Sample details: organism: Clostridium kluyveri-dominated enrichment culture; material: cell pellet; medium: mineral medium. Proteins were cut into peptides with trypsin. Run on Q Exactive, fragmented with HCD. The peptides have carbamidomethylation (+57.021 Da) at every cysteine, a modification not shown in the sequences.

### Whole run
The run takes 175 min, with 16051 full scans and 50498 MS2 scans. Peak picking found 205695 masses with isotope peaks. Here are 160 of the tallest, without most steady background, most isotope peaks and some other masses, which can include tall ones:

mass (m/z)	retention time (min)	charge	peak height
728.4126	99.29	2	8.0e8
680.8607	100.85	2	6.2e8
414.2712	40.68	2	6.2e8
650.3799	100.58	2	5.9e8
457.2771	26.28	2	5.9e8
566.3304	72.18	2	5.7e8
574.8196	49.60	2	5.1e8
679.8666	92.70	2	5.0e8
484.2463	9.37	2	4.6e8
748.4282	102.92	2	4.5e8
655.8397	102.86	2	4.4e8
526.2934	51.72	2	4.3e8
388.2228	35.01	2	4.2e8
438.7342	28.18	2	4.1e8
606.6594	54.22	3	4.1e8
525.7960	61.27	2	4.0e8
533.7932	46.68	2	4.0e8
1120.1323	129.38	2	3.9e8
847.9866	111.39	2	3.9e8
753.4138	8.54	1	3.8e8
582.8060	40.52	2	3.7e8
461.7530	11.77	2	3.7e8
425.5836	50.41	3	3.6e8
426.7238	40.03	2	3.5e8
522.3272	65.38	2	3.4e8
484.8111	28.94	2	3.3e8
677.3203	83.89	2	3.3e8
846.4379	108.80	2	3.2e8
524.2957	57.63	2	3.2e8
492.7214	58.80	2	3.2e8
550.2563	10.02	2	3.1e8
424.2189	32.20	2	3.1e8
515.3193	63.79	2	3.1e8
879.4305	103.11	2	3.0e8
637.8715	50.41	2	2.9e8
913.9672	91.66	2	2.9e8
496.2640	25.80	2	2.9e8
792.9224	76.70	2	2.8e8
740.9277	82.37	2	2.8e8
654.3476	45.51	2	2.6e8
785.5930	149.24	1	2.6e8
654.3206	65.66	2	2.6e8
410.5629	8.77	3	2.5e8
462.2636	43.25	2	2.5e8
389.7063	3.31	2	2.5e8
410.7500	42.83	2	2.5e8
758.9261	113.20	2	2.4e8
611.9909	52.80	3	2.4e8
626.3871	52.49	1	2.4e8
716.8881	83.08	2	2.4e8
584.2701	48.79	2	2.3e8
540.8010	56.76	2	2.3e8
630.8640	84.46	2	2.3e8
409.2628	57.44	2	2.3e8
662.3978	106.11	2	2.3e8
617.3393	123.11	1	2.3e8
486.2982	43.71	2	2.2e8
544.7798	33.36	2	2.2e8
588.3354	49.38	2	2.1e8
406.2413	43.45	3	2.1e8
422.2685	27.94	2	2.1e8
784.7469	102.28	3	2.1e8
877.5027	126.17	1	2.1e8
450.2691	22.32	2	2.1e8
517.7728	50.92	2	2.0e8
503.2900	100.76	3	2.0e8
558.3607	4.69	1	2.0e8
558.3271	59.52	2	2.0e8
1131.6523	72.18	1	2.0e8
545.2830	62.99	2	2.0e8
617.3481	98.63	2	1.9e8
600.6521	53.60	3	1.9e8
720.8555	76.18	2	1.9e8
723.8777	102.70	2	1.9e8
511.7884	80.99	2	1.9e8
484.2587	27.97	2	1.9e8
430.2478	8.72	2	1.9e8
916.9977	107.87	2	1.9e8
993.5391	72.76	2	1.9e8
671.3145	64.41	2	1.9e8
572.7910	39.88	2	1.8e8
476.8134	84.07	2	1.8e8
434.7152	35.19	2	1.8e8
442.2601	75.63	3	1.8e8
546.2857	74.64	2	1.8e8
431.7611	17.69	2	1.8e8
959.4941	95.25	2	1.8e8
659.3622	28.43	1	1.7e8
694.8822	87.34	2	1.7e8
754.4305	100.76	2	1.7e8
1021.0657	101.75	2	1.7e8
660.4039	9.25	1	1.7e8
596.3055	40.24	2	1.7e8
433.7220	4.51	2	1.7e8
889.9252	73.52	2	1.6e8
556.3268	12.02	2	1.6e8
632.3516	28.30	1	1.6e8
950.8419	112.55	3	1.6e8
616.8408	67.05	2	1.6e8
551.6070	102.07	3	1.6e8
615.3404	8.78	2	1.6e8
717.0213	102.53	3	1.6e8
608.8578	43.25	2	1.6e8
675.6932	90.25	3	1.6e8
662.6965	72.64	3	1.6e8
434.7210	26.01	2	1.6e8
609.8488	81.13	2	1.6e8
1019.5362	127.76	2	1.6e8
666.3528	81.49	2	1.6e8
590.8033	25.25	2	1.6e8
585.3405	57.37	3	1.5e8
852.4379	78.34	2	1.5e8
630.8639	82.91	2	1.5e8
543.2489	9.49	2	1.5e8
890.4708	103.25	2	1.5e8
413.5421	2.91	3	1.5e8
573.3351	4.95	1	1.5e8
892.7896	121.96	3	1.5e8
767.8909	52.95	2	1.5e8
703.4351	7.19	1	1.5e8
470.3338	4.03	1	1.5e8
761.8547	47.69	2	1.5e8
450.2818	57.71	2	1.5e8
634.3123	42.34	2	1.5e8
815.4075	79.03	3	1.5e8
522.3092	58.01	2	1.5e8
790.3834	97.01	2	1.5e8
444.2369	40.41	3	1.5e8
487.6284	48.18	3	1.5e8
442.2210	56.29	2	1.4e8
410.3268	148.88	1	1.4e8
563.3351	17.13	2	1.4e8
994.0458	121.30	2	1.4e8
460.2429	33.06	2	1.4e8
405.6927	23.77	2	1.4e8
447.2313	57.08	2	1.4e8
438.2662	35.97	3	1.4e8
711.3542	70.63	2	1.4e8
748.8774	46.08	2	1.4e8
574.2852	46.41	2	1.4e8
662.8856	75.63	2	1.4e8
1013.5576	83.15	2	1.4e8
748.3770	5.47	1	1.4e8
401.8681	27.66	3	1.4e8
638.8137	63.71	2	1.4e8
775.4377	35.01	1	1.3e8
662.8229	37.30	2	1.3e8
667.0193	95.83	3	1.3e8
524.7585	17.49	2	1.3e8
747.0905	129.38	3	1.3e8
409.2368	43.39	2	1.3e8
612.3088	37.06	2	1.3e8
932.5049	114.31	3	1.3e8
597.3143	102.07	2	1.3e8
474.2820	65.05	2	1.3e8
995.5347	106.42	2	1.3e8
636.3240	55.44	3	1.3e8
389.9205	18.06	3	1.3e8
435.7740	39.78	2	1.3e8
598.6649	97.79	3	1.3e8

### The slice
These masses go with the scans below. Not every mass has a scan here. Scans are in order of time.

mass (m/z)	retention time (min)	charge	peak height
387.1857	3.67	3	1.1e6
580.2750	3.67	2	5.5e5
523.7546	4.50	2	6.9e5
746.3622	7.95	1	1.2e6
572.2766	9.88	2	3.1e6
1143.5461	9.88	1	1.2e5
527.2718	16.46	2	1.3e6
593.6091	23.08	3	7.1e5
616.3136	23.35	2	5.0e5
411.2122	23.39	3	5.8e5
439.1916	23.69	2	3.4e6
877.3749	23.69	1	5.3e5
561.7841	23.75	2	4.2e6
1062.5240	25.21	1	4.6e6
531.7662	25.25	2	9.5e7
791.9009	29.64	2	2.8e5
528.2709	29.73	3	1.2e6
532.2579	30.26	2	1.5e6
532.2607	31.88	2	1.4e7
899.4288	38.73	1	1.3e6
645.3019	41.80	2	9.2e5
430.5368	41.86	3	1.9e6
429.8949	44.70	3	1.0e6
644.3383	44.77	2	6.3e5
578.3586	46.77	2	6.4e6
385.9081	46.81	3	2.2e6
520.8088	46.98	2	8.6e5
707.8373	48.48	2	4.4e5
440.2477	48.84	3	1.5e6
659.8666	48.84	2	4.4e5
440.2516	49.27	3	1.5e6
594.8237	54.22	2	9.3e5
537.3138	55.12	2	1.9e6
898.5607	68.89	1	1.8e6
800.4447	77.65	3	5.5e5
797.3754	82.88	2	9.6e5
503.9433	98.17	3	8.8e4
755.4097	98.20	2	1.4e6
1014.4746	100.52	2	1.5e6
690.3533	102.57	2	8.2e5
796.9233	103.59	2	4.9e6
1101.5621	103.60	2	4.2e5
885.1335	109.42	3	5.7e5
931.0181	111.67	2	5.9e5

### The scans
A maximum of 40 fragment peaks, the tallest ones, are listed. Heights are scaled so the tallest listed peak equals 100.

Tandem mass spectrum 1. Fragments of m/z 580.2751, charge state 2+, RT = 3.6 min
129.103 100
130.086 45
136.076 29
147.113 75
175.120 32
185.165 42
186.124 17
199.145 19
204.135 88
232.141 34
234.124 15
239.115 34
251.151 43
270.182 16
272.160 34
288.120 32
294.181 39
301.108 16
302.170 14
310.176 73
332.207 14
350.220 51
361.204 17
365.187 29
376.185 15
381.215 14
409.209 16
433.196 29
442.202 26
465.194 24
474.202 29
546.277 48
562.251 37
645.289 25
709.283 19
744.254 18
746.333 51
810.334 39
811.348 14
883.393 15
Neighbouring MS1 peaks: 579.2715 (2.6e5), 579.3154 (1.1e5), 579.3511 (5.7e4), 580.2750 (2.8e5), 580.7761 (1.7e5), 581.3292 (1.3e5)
Top candidate: VLHTGEM[Oxidation]GDGK, 99%
Peak labels:
- y1, 147.113
- y2, 204.135
- y4, 376.185
- y7, 709.283
- y8, 810.334
- y9(2+), 474.202
- b3, 350.220
- y1-H2O, 129.103
- y1-NH3, 130.086
- y2-H2O, 186.124
- y7-CH4SO, 645.289
- y8-CH4SO, 746.333
- y9-CH4SO, 883.393
- y9-CH4SO(2+), 442.202
- y9-H2O(2+), 465.194
- b3-H2O, 332.207
- a2, 185.165
- TGE internal, 288.120

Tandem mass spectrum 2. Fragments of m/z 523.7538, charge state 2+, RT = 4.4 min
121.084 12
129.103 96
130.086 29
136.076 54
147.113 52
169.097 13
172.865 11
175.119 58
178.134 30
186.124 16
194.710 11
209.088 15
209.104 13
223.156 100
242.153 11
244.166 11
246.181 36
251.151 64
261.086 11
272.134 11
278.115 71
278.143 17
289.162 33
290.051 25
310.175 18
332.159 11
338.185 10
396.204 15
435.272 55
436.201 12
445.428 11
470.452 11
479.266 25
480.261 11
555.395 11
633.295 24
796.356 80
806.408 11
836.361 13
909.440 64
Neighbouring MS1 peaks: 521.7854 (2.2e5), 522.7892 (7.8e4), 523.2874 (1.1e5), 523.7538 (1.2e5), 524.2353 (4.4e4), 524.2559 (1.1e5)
Top candidate: HLYQSENR, 98%
Peak labels:
- y1, 175.119
- y2, 289.162
- y5, 633.295
- y6, 796.356
- y7, 909.440
- b2, 251.151
- y2-NH3, 272.134
- b3-H2O, 396.204
- a2, 223.156
- imm(Y), 136.076

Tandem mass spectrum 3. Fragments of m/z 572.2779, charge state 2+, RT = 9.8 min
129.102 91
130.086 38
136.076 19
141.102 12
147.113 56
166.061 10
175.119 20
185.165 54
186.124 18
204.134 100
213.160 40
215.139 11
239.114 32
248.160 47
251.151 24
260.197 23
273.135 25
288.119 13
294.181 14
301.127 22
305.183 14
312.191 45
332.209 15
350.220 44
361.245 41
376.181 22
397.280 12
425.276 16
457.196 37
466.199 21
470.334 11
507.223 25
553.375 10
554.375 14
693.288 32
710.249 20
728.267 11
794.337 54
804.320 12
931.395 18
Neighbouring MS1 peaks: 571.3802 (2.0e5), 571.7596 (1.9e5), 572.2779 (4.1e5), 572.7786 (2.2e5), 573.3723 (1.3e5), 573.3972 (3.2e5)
Compared with scan 1, the neutral mass is about 15.99 Da lighter. Shared peaks include that scan's b3, y1, y2 and y4. Shifted by that mass, divided by the ion's charge: scan 1's y7 to 693.288, y8 to 794.337, y9(2+) to 466.199.
Top candidate: VLHTGEMGDGK, 99%
Peak labels:
- y1, 147.113
- y2, 204.134
- y4, 376.181
- y5, 507.223
- y7, 693.288
- y8, 794.337
- y9, 931.395
- y9(2+), 466.199
- b2, 213.160
- b3, 350.220
- y1-H2O, 129.102
- y1-NH3, 130.086
- y2-H2O, 186.124
- y9-H2O(2+), 457.196
- b3-H2O, 332.209
- a2, 185.165
- HT internal, 239.114
- LH internal, 251.151
- TGE internal, 288.119

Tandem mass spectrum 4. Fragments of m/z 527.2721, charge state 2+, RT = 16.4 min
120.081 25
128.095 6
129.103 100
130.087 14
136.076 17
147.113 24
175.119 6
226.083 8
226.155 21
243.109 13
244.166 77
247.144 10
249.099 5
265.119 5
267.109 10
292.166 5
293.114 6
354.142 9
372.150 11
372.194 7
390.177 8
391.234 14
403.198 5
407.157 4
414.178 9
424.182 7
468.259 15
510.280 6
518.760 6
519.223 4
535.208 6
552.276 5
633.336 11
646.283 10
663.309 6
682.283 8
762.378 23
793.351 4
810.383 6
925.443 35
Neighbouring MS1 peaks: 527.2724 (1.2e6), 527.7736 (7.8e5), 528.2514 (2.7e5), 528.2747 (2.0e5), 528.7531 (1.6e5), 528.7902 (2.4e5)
Top candidate: KYENQFPK, 99%
Peak labels:
- y1, 147.113
- y2, 244.166
- y3, 391.234
- y5, 633.336
- y6, 762.378
- y7, 925.443
- b2, 292.166
- b5, 663.309
- b6, 810.383
- y1-H2O, 129.103
- y1-NH3, 130.087
- y2-H2O, 226.155
- b3-H2O, 403.198
- b5-NH3, 646.283
- b6-NH3, 793.351
- parent-NH3(2+), 518.760
- NQ internal, 243.109
- YE-CO internal, 265.119
- YE internal, 293.114
- ENQ-H2O internal, 354.142
- ENQ internal, 372.150
- NQF internal, 390.177
- YEN internal, 407.157
- ENQF internal, 519.223
- imm(F), 120.081
- imm(Y), 136.076

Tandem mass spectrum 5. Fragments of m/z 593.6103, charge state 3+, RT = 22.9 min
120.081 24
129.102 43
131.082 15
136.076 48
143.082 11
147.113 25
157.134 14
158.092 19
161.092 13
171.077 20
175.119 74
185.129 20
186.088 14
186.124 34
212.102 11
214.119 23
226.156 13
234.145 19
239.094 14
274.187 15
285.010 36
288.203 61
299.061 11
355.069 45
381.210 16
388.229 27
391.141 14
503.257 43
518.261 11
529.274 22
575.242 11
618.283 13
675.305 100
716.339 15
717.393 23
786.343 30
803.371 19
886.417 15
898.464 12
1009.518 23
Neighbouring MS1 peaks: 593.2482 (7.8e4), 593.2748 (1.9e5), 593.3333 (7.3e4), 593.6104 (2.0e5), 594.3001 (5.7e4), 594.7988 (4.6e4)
Top candidate: STAVHGYTSAQGDDNVR with an M+1 precursor, 99%
Peak labels:
- y1, 175.119
- y2, 274.187
- y3, 388.229
- y4, 503.257
- y5, 618.283
- y6, 675.305
- y7, 803.371
- b7, 716.339
- y1-NH3, 158.092
- y7-NH3, 786.343
- b2-H2O, 171.077
- a2, 161.092
- QG internal, 186.088
- NV-CO internal, 186.124
- NV internal, 214.119
- imm(Y), 136.076

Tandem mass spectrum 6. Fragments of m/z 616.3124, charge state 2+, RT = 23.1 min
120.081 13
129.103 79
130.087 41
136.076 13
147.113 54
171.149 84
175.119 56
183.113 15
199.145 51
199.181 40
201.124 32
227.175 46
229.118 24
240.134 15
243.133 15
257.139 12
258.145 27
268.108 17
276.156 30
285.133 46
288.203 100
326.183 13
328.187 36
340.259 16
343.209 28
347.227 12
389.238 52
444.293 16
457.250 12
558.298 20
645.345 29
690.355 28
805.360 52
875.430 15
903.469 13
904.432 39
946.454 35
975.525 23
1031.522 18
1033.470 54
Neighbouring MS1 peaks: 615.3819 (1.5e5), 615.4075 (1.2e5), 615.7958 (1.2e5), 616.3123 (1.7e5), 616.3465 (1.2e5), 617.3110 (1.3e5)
Top candidate: VVEVCSTNPAR, 90%
Peak labels:
- y1, 175.119
- y3, 343.209
- y4, 457.250
- y5, 558.298
- y7, 805.360
- y8, 904.432
- y9, 1033.470
- b2, 199.145
- b3, 328.187
- y3-NH3, 326.183
- a2, 171.149

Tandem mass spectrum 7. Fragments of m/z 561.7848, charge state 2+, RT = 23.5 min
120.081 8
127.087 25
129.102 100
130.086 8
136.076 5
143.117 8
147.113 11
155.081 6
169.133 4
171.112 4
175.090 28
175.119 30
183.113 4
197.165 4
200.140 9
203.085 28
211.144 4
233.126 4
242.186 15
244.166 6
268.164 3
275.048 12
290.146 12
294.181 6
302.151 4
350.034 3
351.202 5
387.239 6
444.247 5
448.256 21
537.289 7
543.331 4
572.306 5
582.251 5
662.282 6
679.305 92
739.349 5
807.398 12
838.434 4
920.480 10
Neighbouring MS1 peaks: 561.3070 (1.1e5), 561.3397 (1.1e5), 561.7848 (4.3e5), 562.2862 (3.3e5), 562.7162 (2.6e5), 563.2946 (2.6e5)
Top candidate: AMLKPYEDR, 99%
Peak labels:
- y1, 175.119
- y2, 290.146
- y4, 582.251
- y5, 679.305
- y6, 807.398
- y7, 920.480
- b2, 203.085
- y5-NH3, 662.282
- a2, 175.090
- LK internal, 242.186
- imm(Y), 136.076

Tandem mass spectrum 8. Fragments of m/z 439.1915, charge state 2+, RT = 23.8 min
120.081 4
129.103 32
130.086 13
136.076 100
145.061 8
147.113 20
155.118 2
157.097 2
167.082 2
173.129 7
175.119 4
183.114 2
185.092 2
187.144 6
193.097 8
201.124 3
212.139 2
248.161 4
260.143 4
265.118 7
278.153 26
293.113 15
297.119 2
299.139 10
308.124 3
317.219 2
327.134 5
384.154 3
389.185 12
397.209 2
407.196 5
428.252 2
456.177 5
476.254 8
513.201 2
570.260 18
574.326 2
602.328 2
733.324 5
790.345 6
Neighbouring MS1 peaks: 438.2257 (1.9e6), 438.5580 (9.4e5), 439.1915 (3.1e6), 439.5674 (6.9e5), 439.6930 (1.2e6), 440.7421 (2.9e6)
Top candidate: SGYYEMK, 99%
Peak labels:
- y1, 147.113
- y2, 278.153
- y3, 407.196
- y4, 570.260
- y5, 733.324
- y6, 790.345
- b2, 145.061
- b3, 308.124
- y1-H2O, 129.103
- y1-NH3, 130.086
- y2-H2O, 260.143
- y3-H2O, 389.185
- YE-CO internal, 265.118
- YE internal, 293.113
- YY-CO internal, 299.139
- YY internal, 327.134
- GYY internal, 384.154
- YYE internal, 456.177
- GYYE internal, 513.201
- imm(Y), 136.076

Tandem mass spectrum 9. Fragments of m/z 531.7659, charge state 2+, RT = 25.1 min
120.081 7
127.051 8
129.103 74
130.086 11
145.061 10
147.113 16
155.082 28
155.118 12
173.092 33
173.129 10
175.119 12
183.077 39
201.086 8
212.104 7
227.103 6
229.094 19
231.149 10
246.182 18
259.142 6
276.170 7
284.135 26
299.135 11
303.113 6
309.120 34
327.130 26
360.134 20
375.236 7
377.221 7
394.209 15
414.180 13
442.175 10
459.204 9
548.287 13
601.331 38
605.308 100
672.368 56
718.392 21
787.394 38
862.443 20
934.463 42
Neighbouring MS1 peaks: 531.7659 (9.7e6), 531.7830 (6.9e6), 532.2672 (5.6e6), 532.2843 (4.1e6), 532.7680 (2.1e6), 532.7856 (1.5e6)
Top candidate: EAGSIGGNMVK, 99%
Peak labels:
- y1, 147.113
- y2, 246.182
- y3, 377.221
- y5, 548.287
- y6, 605.308
- y7, 718.392
- y9, 862.443
- b2, 201.086
- y1-H2O, 129.103
- y1-NH3, 130.086
- y8-H2O(2+), 394.209
- b2-H2O, 183.077
- b4-H2O, 327.130
- a2, 173.092
- GGN internal, 229.094
- GNM internal, 303.113
- GGNM internal, 360.134

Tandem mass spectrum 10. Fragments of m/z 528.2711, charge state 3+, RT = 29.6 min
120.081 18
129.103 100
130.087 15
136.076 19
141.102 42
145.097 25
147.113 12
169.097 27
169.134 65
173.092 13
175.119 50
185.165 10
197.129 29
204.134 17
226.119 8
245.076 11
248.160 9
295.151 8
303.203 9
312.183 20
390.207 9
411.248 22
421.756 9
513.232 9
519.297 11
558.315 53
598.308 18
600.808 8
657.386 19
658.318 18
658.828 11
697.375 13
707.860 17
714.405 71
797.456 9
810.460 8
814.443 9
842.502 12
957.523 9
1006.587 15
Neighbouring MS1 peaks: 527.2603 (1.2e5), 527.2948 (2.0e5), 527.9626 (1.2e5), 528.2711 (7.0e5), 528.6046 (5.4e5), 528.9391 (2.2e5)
Top candidate: APVDENDKGVFVHR, 99%
Peak labels:
- y1, 175.119
- y2, 312.183
- y3, 411.248
- y4, 558.315
- y5, 657.386
- y6, 714.405
- y7, 842.502
- y7(2+), 421.756
- y8, 957.523
- y10(2+), 600.808
- y11(2+), 658.318
- y12(2+), 707.860
- b2, 169.097
- y2-NH3, 295.151
- y6-NH3, 697.375
- a2, 141.102
- PV-CO internal, 169.134
- PV internal, 197.129
- DE internal, 245.076
- imm(F), 120.081

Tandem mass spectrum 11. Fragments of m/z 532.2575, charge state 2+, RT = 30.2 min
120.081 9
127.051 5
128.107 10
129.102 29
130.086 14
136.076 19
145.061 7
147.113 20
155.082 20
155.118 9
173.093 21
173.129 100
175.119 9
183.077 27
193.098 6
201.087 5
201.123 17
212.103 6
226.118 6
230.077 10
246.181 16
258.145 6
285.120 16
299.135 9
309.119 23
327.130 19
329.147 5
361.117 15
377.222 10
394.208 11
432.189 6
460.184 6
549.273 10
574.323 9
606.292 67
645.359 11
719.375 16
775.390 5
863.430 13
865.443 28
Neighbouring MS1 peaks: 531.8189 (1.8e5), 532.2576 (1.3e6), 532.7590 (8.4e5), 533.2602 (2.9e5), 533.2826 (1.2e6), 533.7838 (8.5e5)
Relative to scan 9, the neutral mass is about 0.98 Da heavier. Recurring here: that scan's b2, y1, y2 and y3. Shifted by that mass: that scan's y5 to 549.273, y6 to 606.292, y7 to 719.375, y9 to 863.430.
Top candidate: EAGSIGGN[Deamidated]MVK, 95%
Peak labels:
- y1, 147.113
- y2, 246.181
- y3, 377.222
- y5, 549.273
- y6, 606.292
- y7, 719.375
- y9, 863.430
- b2, 201.087
- y1-H2O, 129.102
- y1-NH3, 130.086
- b2-H2O, 183.077
- b4-H2O, 327.130
- a2, 173.093
- GGN[Deamidated] internal, 230.077
- GSI internal, 258.145
- GGN[Deamidated]M internal, 361.117

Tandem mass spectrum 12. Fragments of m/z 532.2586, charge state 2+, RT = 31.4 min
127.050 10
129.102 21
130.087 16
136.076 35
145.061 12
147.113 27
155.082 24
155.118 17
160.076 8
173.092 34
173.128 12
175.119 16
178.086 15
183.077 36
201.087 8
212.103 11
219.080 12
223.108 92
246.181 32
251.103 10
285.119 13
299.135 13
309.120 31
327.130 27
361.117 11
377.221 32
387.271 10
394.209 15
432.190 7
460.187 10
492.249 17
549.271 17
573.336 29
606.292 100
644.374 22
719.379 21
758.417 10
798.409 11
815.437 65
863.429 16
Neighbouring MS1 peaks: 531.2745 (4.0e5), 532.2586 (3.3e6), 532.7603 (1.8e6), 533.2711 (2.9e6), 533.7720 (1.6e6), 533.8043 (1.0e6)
Same precursor as scan 11. The peaks in common include scan 11's b2, y1, y2, y3, y5, y6, y7 and y9.
Top candidate: EAGSIGGN[Deamidated]MVK, 98%
Peak labels:
- y1, 147.113
- y2, 246.181
- y3, 377.221
- y4, 492.249
- y5, 549.271
- y6, 606.292
- y7, 719.379
- y9, 863.429
- b2, 201.087
- y1-H2O, 129.102
- y1-NH3, 130.087
- b2-H2O, 183.077
- b4-H2O, 327.130
- a2, 173.092
- GS-H2O internal, 127.050
- GS internal, 145.061
- GGN[Deamidated]M internal, 361.117

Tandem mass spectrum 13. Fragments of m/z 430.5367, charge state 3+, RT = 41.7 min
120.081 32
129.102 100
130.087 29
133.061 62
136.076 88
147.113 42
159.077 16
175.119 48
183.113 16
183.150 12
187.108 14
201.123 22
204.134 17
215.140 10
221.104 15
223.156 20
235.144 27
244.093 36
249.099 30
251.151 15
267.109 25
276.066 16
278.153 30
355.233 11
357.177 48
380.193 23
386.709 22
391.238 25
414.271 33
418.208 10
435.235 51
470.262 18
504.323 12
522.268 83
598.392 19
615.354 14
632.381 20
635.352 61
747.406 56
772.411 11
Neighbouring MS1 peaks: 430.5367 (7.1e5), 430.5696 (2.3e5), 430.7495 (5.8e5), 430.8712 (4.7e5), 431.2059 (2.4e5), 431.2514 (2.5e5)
Top candidate: DCIEHISPYR, 99%
Peak labels:
- y1, 175.119
- y3, 435.235
- y4, 522.268
- y5, 635.352
- y6, 772.411
- y6(2+), 386.709
- b2, 276.066
- y3-NH3, 418.208
- IEH internal, 380.193
- imm(Y), 136.076

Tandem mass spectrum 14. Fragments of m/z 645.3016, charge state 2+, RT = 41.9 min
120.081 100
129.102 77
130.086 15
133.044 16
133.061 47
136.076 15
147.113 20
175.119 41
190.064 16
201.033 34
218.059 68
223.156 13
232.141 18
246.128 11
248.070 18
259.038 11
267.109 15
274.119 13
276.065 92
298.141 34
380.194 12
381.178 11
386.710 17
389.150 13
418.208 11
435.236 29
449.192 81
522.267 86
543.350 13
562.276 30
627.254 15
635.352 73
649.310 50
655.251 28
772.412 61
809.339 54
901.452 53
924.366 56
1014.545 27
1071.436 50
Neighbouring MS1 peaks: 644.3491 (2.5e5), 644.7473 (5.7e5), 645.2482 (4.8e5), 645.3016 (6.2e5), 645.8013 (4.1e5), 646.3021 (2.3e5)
Same neutral mass as scan 13, at another charge and at about the same time. The peaks in common include scan 13's b2, y1, y3, y4, y5, y6 and y6(2+).
Top candidate: DCIEHISPYR, 99%
Peak labels:
- y1, 175.119
- y3, 435.236
- y4, 522.267
- y5, 635.352
- y6, 772.412
- y6(2+), 386.710
- y7, 901.452
- y8, 1014.545
- b2, 276.065
- b3, 389.150
- b5, 655.251
- y3-NH3, 418.208
- a2, 248.070
- a5, 627.254
- IEH internal, 380.194
- imm(C(cam)), 133.044
- imm(Y), 136.076

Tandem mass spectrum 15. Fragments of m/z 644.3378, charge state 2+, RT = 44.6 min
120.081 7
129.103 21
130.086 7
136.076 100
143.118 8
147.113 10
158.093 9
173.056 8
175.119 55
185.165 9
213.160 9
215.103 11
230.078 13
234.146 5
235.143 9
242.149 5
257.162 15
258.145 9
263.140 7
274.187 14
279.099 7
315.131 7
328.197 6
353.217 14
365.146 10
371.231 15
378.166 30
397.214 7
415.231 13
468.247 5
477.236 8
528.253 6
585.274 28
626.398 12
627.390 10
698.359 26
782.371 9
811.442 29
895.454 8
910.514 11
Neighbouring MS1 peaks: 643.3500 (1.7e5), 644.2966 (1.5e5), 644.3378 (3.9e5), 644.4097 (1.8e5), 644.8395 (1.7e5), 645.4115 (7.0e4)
Top candidate: VDYVIIGHSER, 99%
Peak labels:
- y1, 175.119
- y4, 528.253
- y5, 585.274
- y6, 698.359
- y7, 811.442
- y8, 910.514
- b2, 215.103
- b3, 378.166
- b4, 477.236
- y1-NH3, 158.093
- VI-CO internal, 185.165
- VI internal, 213.160
- YV-CO internal, 235.143
- YV internal, 263.140
- DY internal, 279.099
- imm(Y), 136.076

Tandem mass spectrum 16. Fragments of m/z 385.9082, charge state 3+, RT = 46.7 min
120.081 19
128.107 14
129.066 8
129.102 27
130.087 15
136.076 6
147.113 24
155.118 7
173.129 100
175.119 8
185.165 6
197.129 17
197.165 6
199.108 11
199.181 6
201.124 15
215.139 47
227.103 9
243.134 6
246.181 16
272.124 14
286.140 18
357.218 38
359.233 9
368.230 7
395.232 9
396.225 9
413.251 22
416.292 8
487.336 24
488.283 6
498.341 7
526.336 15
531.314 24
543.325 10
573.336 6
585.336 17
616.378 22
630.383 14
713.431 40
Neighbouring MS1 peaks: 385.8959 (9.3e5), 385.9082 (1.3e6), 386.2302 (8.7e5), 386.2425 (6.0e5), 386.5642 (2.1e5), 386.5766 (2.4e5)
Top candidate: KVNALVGDIVK, 99%
Peak labels:
- y1, 147.113
- y2, 246.181
- y5, 531.314
- y6, 630.383
- b4, 413.251
- b5, 526.336
- y1-H2O, 129.102
- y1-NH3, 130.087
- b4-NH3, 396.225
- a5, 498.341
- VGD internal, 272.124
- GDI internal, 286.140

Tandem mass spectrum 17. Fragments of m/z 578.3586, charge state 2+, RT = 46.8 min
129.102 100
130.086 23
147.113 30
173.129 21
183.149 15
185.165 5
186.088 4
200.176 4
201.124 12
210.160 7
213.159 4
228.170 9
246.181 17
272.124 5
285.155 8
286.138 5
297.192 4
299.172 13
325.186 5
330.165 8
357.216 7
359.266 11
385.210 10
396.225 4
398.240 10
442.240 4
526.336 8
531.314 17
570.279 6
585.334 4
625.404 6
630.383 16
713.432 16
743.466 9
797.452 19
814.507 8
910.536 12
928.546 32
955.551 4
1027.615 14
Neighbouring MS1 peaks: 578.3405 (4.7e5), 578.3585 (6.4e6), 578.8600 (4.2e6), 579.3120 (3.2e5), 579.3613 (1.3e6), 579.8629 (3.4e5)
The same neutral mass as scan 16, at another charge and at about the same time. Recurring here: that scan's b5, y1, y2, y5 and y6.
Top candidate: KVNALVGDIVK, 99%
Peak labels:
- y1, 147.113
- y2, 246.181
- y3, 359.266
- y5, 531.314
- y6, 630.383
- y7, 743.466
- y8, 814.507
- y9, 928.546
- y10, 1027.615
- b2, 228.170
- b5, 526.336
- b6, 625.404
- b8, 797.452
- b9, 910.536
- y1-H2O, 129.102
- y1-NH3, 130.086
- b2-H2O, 210.160
- b3-NH3, 325.186
- b4-NH3, 396.225
- a2, 200.176
- LV-CO internal, 185.165
- NA internal, 186.088
- LV internal, 213.159
- VGD internal, 272.124
- VNA internal, 285.155
- GDI internal, 286.138
- NAL internal, 299.172
- LVGD internal, 385.210
- VNAL internal, 398.240

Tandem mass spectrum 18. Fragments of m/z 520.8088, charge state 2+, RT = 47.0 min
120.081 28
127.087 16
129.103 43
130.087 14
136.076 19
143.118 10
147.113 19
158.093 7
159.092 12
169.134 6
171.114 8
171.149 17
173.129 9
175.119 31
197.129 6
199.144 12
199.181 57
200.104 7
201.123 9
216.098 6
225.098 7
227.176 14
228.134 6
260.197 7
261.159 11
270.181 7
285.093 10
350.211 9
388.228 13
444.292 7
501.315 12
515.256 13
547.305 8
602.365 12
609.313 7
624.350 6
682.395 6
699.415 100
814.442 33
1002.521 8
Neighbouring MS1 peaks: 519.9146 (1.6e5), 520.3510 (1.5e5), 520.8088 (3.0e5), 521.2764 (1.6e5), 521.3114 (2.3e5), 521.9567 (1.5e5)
Top candidate: IIDPTIVNR, 99%
Peak labels:
- y1, 175.119
- y3, 388.228
- y4, 501.315
- y5, 602.365
- y6, 699.415
- y6(2+), 350.211
- y7, 814.442
- b2, 227.176
- y1-NH3, 158.093
- y6-NH3, 682.395
- a2, 199.181

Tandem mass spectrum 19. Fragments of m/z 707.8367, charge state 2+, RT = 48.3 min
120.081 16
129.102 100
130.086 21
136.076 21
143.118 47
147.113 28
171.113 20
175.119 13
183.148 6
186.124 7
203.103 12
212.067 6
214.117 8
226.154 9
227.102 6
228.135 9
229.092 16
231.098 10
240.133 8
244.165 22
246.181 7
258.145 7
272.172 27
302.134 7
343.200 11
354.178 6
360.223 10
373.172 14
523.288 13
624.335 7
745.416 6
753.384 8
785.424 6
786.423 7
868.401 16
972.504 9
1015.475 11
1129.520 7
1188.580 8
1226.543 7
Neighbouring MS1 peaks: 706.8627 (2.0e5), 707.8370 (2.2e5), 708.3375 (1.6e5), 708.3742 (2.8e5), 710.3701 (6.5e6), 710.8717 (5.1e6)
Top candidate: AVNNFDETYNVK with an M+1 precursor, 99%
Peak labels:
- y1, 147.113
- y2, 246.181
- y3, 360.223
- y4, 523.288
- y5, 624.335
- y6, 753.384
- y7, 868.401
- y8, 1015.475
- y9, 1129.520
- b2, 171.113
- y1-H2O, 129.102
- y1-NH3, 130.086
- y3-NH3, 343.200
- y10-NH3, 1226.543
- a2, 143.118
- VN-CO internal, 186.124
- ET-CO internal, 203.103
- VN internal, 214.117
- NN internal, 229.092
- ET internal, 231.098
- imm(F), 120.081
- imm(Y), 136.076

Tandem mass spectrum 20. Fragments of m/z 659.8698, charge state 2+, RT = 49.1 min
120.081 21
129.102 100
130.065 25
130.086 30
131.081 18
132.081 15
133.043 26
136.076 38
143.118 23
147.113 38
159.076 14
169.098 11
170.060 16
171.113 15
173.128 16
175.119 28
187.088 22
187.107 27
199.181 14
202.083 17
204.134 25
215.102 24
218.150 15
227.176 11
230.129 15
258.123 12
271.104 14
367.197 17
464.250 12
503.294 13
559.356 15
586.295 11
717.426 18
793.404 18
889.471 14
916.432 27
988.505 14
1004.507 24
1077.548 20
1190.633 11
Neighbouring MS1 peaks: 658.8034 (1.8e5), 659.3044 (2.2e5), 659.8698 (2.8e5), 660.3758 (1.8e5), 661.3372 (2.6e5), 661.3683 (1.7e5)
Top candidate: KLGLNPTIDYGK, 99%
Peak labels:
- y1, 147.113
- y2, 204.134
- y3, 367.197
- y7, 793.404
- y10, 1077.548
- y11, 1190.633
- y1-H2O, 129.102
- y1-NH3, 130.086
- y2-NH3, 187.107
- imm(Y), 136.076

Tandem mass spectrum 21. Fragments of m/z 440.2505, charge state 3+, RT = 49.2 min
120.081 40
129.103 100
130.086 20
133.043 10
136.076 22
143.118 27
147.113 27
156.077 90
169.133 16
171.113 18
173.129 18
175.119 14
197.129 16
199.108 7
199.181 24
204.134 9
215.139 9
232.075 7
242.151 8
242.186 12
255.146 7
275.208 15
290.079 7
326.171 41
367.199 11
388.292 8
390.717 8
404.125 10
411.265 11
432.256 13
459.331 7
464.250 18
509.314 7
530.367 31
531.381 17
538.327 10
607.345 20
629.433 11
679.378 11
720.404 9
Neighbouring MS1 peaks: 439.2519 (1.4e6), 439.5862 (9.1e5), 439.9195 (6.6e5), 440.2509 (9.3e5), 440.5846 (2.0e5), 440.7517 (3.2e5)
The same neutral mass as scan 20, at another charge and at about the same time. The peaks in common include scan 20's y1, y2 and y3.
Top candidate: KLGLNPTIDYGK, 90%
Peak labels:
- y1, 147.113
- y2, 204.134
- y3, 367.199
- b2, 242.186
- y1-H2O, 129.103
- y1-NH3, 130.086
- b5-NH3, 509.314
- imm(Y), 136.076

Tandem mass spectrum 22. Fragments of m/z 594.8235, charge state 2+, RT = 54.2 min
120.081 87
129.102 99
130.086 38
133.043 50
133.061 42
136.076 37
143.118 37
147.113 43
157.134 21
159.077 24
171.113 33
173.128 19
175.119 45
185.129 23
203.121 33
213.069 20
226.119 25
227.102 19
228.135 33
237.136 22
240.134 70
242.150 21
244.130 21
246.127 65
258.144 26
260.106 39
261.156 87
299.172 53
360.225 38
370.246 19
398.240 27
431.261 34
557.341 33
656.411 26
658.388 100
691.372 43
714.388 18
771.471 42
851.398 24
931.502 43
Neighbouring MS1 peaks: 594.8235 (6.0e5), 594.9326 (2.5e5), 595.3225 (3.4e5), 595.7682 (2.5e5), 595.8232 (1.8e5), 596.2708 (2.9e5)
Top candidate: GTVCIGGLAVNK, 99%
Peak labels:
- y1, 147.113
- y2, 261.156
- y3, 360.225
- y4, 431.261
- y7, 658.388
- y8, 771.471
- y9, 931.502
- b2, 159.077
- b3, 258.144
- y1-H2O, 129.102
- y1-NH3, 130.086
- y2-NH3, 244.130
- b3-H2O, 240.134
- IGG internal, 228.135
- GLA internal, 242.150
- GGLA internal, 299.172
- LAVN internal, 398.240
- imm(C(cam)), 133.043

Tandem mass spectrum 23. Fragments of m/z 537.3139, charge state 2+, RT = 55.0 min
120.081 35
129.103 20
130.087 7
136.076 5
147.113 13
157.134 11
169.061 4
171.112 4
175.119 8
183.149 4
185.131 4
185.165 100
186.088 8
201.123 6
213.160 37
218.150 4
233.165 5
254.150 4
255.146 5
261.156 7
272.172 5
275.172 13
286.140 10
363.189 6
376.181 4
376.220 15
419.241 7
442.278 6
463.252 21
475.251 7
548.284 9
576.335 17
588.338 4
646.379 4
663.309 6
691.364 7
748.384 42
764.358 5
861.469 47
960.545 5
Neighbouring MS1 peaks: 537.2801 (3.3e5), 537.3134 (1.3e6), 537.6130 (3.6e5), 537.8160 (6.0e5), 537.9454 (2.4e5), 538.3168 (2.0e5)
Top candidate: LVIGDISTGAK, 99%
Peak labels:
- y1, 147.113
- y2, 218.150
- y3, 275.172
- y4, 376.220
- y5, 463.252
- y6, 576.335
- y7, 691.364
- y8, 748.384
- y9, 861.469
- y10, 960.545
- b2, 213.160
- y1-H2O, 129.103
- y1-NH3, 130.087
- y2-NH3, 201.123
- a2, 185.165
- IG internal, 171.112
- IGD internal, 286.140

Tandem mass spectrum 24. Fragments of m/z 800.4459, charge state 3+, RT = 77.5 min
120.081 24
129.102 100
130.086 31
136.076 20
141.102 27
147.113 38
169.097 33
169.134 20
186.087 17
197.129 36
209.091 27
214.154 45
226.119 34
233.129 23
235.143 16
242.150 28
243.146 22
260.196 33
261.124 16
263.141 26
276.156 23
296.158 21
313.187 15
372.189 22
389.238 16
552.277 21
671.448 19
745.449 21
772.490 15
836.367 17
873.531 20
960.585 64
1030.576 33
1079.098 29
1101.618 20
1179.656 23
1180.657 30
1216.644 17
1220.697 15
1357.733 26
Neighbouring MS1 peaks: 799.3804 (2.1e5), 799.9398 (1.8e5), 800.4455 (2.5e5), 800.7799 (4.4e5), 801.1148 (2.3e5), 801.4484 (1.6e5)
Top candidate: NKEVIRPVENPYSTTGGIAILK, 90%
Peak labels:
- y1, 147.113
- y2, 260.196
- y7, 671.448
- y8, 772.490
- y9, 873.531
- y10, 960.585
- y12, 1220.697
- y20(2+), 1079.098
- b2, 243.146
- b3, 372.189
- b10, 1179.656
- y1-H2O, 129.102
- y1-NH3, 130.086
- b2-NH3, 226.119
- GIA internal, 242.150
- imm(Y), 136.076
- b10 iso1, 1180.657

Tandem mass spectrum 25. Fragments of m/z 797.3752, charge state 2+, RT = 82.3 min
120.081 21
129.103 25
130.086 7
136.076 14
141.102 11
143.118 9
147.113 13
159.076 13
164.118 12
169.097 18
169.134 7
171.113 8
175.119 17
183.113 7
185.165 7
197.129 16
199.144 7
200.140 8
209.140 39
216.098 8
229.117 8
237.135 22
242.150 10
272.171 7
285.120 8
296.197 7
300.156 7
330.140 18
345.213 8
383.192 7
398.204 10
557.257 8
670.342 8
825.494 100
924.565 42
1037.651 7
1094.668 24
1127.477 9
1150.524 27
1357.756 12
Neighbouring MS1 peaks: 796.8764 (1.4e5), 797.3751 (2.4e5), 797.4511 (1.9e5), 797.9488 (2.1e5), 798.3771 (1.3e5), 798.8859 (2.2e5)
Top candidate: not identified

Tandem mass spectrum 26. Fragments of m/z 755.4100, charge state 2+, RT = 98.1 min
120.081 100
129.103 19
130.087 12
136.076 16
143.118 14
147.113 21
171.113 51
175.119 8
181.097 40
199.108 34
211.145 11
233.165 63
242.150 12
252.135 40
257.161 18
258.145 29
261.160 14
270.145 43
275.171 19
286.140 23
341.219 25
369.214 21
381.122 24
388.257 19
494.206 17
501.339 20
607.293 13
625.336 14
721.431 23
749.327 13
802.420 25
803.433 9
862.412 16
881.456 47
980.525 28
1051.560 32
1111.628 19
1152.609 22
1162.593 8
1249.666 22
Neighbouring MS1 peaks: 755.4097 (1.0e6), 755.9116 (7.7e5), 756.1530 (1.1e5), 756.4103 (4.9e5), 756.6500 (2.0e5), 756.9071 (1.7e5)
Top candidate: FLPTAVCGYLIQK, 99%
Peak labels:
- y1, 147.113
- y2, 275.171
- y3, 388.257
- y4, 501.339
- y6, 721.431
- y7, 881.456
- y8, 980.525
- y9, 1051.560
- y10, 1152.609
- y11, 1249.666
- y11(2+), 625.336
- b2, 261.160
- y1-H2O, 129.103
- y1-NH3, 130.087
- y2-H2O, 257.161
- y2-NH3, 258.145
- a2, 233.165
- AV-CO internal, 143.118
- AV internal, 171.113
- PT-H2O internal, 181.097
- PT internal, 199.108
- LP internal, 211.145
- IQ internal, 242.150
- PTA-H2O internal, 252.135
- PTA internal, 270.145
- PTAV internal, 369.214
- CGY internal, 381.122
- CGYL internal, 494.206
- imm(F), 120.081
- imm(Y), 136.076

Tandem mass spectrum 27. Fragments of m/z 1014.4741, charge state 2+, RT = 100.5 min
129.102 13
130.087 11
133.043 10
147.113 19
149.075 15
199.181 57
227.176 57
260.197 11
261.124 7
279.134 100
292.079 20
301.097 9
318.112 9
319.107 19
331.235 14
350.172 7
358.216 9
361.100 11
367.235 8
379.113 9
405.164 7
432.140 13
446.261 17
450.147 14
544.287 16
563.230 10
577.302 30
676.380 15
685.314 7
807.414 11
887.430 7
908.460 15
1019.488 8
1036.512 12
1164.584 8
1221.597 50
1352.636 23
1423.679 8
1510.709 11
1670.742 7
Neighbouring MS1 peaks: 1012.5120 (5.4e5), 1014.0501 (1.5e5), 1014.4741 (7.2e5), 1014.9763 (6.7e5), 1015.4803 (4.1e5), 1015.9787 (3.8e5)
Top candidate: IIMCSAMGQQTMVMDAIK, 99%
Peak labels:
- y1, 147.113
- y2, 260.197
- y3, 331.235
- y4, 446.261
- y5, 577.302
- y7, 807.414
- y8, 908.460
- y9, 1036.512
- y10, 1164.584
- y11, 1221.597
- y12, 1352.636
- y13, 1423.679
- y14, 1510.709
- y15, 1670.742
- b2, 227.176
- b3, 358.216
- y1-H2O, 129.102
- y1-NH3, 130.087
- y9-NH3, 1019.488
- a2, 199.181
- MC internal, 292.079
- CSA-H2O internal, 301.097
- MDA internal, 318.112
- CSA internal, 319.107
- MCS-H2O internal, 361.100
- MCS internal, 379.113
- IMC internal, 405.164
- MCSA internal, 450.147
- imm(C(cam)), 133.043

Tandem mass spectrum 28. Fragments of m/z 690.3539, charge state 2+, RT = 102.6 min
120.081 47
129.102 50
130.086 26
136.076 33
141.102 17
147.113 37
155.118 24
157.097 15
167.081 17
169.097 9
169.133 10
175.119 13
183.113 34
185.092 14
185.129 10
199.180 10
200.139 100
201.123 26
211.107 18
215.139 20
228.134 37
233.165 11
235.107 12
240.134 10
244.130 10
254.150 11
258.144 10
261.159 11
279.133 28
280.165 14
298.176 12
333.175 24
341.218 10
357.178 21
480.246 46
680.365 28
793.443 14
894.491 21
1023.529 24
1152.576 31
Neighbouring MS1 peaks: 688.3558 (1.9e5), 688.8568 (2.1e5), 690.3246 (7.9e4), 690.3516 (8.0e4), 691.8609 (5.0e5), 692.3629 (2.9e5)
Top candidate: NLEETLSIFGEK, 99%
Peak labels:
- y1, 147.113
- y3, 333.175
- y4, 480.246
- y6, 680.365
- y7, 793.443
- y8, 894.491
- y9, 1023.529
- y10, 1152.576
- b2, 228.134
- b3, 357.178
- y1-H2O, 129.102
- y1-NH3, 130.086
- y2-H2O, 258.144
- b2-NH3, 211.107
- a2, 200.139
- LS-H2O internal, 183.113
- LS internal, 201.123
- TL internal, 215.139
- IF-CO internal, 233.165
- IF internal, 261.159
- imm(F), 120.081

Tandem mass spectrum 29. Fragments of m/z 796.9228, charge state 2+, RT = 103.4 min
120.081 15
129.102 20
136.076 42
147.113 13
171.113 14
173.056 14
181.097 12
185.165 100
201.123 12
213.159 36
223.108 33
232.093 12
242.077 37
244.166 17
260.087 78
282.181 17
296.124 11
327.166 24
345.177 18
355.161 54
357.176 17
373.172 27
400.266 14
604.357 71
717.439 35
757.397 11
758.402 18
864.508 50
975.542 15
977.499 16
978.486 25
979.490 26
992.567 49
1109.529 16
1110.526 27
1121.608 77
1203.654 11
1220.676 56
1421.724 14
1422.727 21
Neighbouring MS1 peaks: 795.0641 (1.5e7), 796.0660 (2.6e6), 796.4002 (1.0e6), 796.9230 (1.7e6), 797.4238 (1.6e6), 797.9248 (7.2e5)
Top candidate: no confident match

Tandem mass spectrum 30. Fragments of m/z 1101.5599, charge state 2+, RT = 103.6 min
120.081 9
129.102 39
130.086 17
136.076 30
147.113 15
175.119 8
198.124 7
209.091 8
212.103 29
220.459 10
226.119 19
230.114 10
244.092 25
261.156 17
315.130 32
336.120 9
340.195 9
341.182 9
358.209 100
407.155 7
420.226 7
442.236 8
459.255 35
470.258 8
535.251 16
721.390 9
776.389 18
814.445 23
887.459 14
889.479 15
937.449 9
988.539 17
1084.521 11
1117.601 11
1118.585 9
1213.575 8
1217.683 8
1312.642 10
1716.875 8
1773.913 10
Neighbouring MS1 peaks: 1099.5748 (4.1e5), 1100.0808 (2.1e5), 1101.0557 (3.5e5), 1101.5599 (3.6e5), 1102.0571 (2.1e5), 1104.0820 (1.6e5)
Top candidate: KAGYDLEIVEFTDYVTPNK, 90%
Peak labels:
- y1, 147.113
- y2, 261.156
- y3, 358.209
- y4, 459.255
- y6, 721.390
- y9, 1084.521
- y10, 1213.575
- y11, 1312.642
- b4, 420.226
- b5, 535.251
- b10, 1118.585
- y1-H2O, 129.102
- y1-NH3, 130.086
- y3-H2O, 340.195
- y3-NH3, 341.182
- y4-NH3, 442.236
- PN internal, 212.103
- GYD internal, 336.120
- AGYD internal, 407.155
- imm(F), 120.081
- imm(Y), 136.076

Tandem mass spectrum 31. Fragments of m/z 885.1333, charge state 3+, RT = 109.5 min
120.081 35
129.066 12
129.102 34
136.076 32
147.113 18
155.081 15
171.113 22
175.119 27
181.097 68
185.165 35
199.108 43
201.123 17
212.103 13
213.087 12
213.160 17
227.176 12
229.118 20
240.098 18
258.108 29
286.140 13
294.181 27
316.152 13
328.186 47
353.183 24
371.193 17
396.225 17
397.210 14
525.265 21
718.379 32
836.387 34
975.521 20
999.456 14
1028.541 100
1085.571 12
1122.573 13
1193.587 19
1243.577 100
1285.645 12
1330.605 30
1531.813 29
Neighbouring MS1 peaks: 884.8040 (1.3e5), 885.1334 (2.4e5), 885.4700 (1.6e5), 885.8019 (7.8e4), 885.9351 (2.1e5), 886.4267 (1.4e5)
Top candidate: ADVPTIPGIQEPIKTEEQALEFAR with an M+1 precursor, 60%
Peak labels:
- y1, 175.119
- y10, 1193.587
- y13, 1531.813
- y18(2+), 1028.541
- b3, 286.140
- b10-NH3, 975.521
- IQE-H2O internal, 353.183
- IQE internal, 371.193
- PGIQ internal, 396.225
- PGIQE internal, 525.265
- imm(F), 120.081

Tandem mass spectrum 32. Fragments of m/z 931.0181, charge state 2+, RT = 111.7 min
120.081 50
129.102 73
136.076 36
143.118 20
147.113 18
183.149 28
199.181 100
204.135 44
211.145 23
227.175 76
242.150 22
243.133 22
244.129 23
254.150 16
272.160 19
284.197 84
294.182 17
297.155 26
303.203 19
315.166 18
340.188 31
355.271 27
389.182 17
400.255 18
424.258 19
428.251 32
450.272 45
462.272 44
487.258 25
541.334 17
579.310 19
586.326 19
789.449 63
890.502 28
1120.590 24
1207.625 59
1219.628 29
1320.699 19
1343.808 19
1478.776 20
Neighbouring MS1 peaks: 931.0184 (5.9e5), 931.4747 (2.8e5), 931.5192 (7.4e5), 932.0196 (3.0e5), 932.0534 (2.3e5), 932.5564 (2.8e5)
Top candidate: LIGVSALSTETPLEFVGK, 99%
Peak labels:
- y1, 147.113
- y2, 204.135
- y3, 303.203
- y4, 450.272
- y5, 579.310
- y7, 789.449
- y8, 890.502
- y10, 1120.590
- y11, 1207.625
- y12, 1320.699
- y14, 1478.776
- b2, 227.175
- b3, 284.197
- b6, 541.334
- y1-H2O, 129.102
- a2, 199.181
- PL-CO internal, 183.149
- PL internal, 211.145
- LE internal, 243.133
- GVS internal, 244.129
- SAL-H2O internal, 254.150
- SAL internal, 272.160
- GVSA internal, 315.166
- PLE internal, 340.188
- PLEF internal, 487.258
- PLEFV internal, 586.326
- imm(F), 120.081

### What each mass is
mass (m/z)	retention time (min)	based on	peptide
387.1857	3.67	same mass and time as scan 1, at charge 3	VLHTGEM[Oxidation]GDGK
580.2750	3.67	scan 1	VLHTGEM[Oxidation]GDGK
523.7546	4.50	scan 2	HLYQSENR
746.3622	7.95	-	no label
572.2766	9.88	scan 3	VLHTGEMGDGK
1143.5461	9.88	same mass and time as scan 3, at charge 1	VLHTGEMGDGK
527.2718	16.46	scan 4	KYENQFPK
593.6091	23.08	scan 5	STAVHGYTSAQGDDNVR with an M+1 precursor
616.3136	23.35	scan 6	VVEVCSTNPAR
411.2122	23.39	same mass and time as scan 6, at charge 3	VVEVCSTNPAR
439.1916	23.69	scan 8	SGYYEMK
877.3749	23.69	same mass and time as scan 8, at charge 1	SGYYEMK
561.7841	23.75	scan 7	AMLKPYEDR
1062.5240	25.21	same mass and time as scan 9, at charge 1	EAGSIGGNMVK
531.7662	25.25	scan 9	EAGSIGGNMVK
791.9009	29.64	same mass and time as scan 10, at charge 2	APVDENDKGVFVHR
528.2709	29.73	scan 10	APVDENDKGVFVHR
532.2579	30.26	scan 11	EAGSIGGN[Deamidated]MVK
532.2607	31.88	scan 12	EAGSIGGN[Deamidated]MVK
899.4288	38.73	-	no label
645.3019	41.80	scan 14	DCIEHISPYR
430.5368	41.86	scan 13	DCIEHISPYR
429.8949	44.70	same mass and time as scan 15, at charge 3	VDYVIIGHSER
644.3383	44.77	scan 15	VDYVIIGHSER
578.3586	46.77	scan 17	KVNALVGDIVK
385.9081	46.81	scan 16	KVNALVGDIVK
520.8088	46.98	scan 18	IIDPTIVNR
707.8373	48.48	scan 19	AVNNFDETYNVK with an M+1 precursor
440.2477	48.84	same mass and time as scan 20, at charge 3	KLGLNPTIDYGK
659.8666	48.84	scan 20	KLGLNPTIDYGK
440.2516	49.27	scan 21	KLGLNPTIDYGK
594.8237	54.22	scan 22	GTVCIGGLAVNK
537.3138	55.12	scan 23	LVIGDISTGAK
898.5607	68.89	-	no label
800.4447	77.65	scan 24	NKEVIRPVENPYSTTGGIAILK
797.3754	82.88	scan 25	no label
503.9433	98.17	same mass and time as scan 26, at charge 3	FLPTAVCGYLIQK
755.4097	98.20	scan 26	FLPTAVCGYLIQK
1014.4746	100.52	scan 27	IIMCSAMGQQTMVMDAIK
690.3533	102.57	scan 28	NLEETLSIFGEK
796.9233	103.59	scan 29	no label
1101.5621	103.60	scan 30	KAGYDLEIVEFTDYVTPNK
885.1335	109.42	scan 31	ADVPTIPGIQEPIKTEEQALEFAR with an M+1 precursor (uncertain)
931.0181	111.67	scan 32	LIGVSALSTETPLEFVGK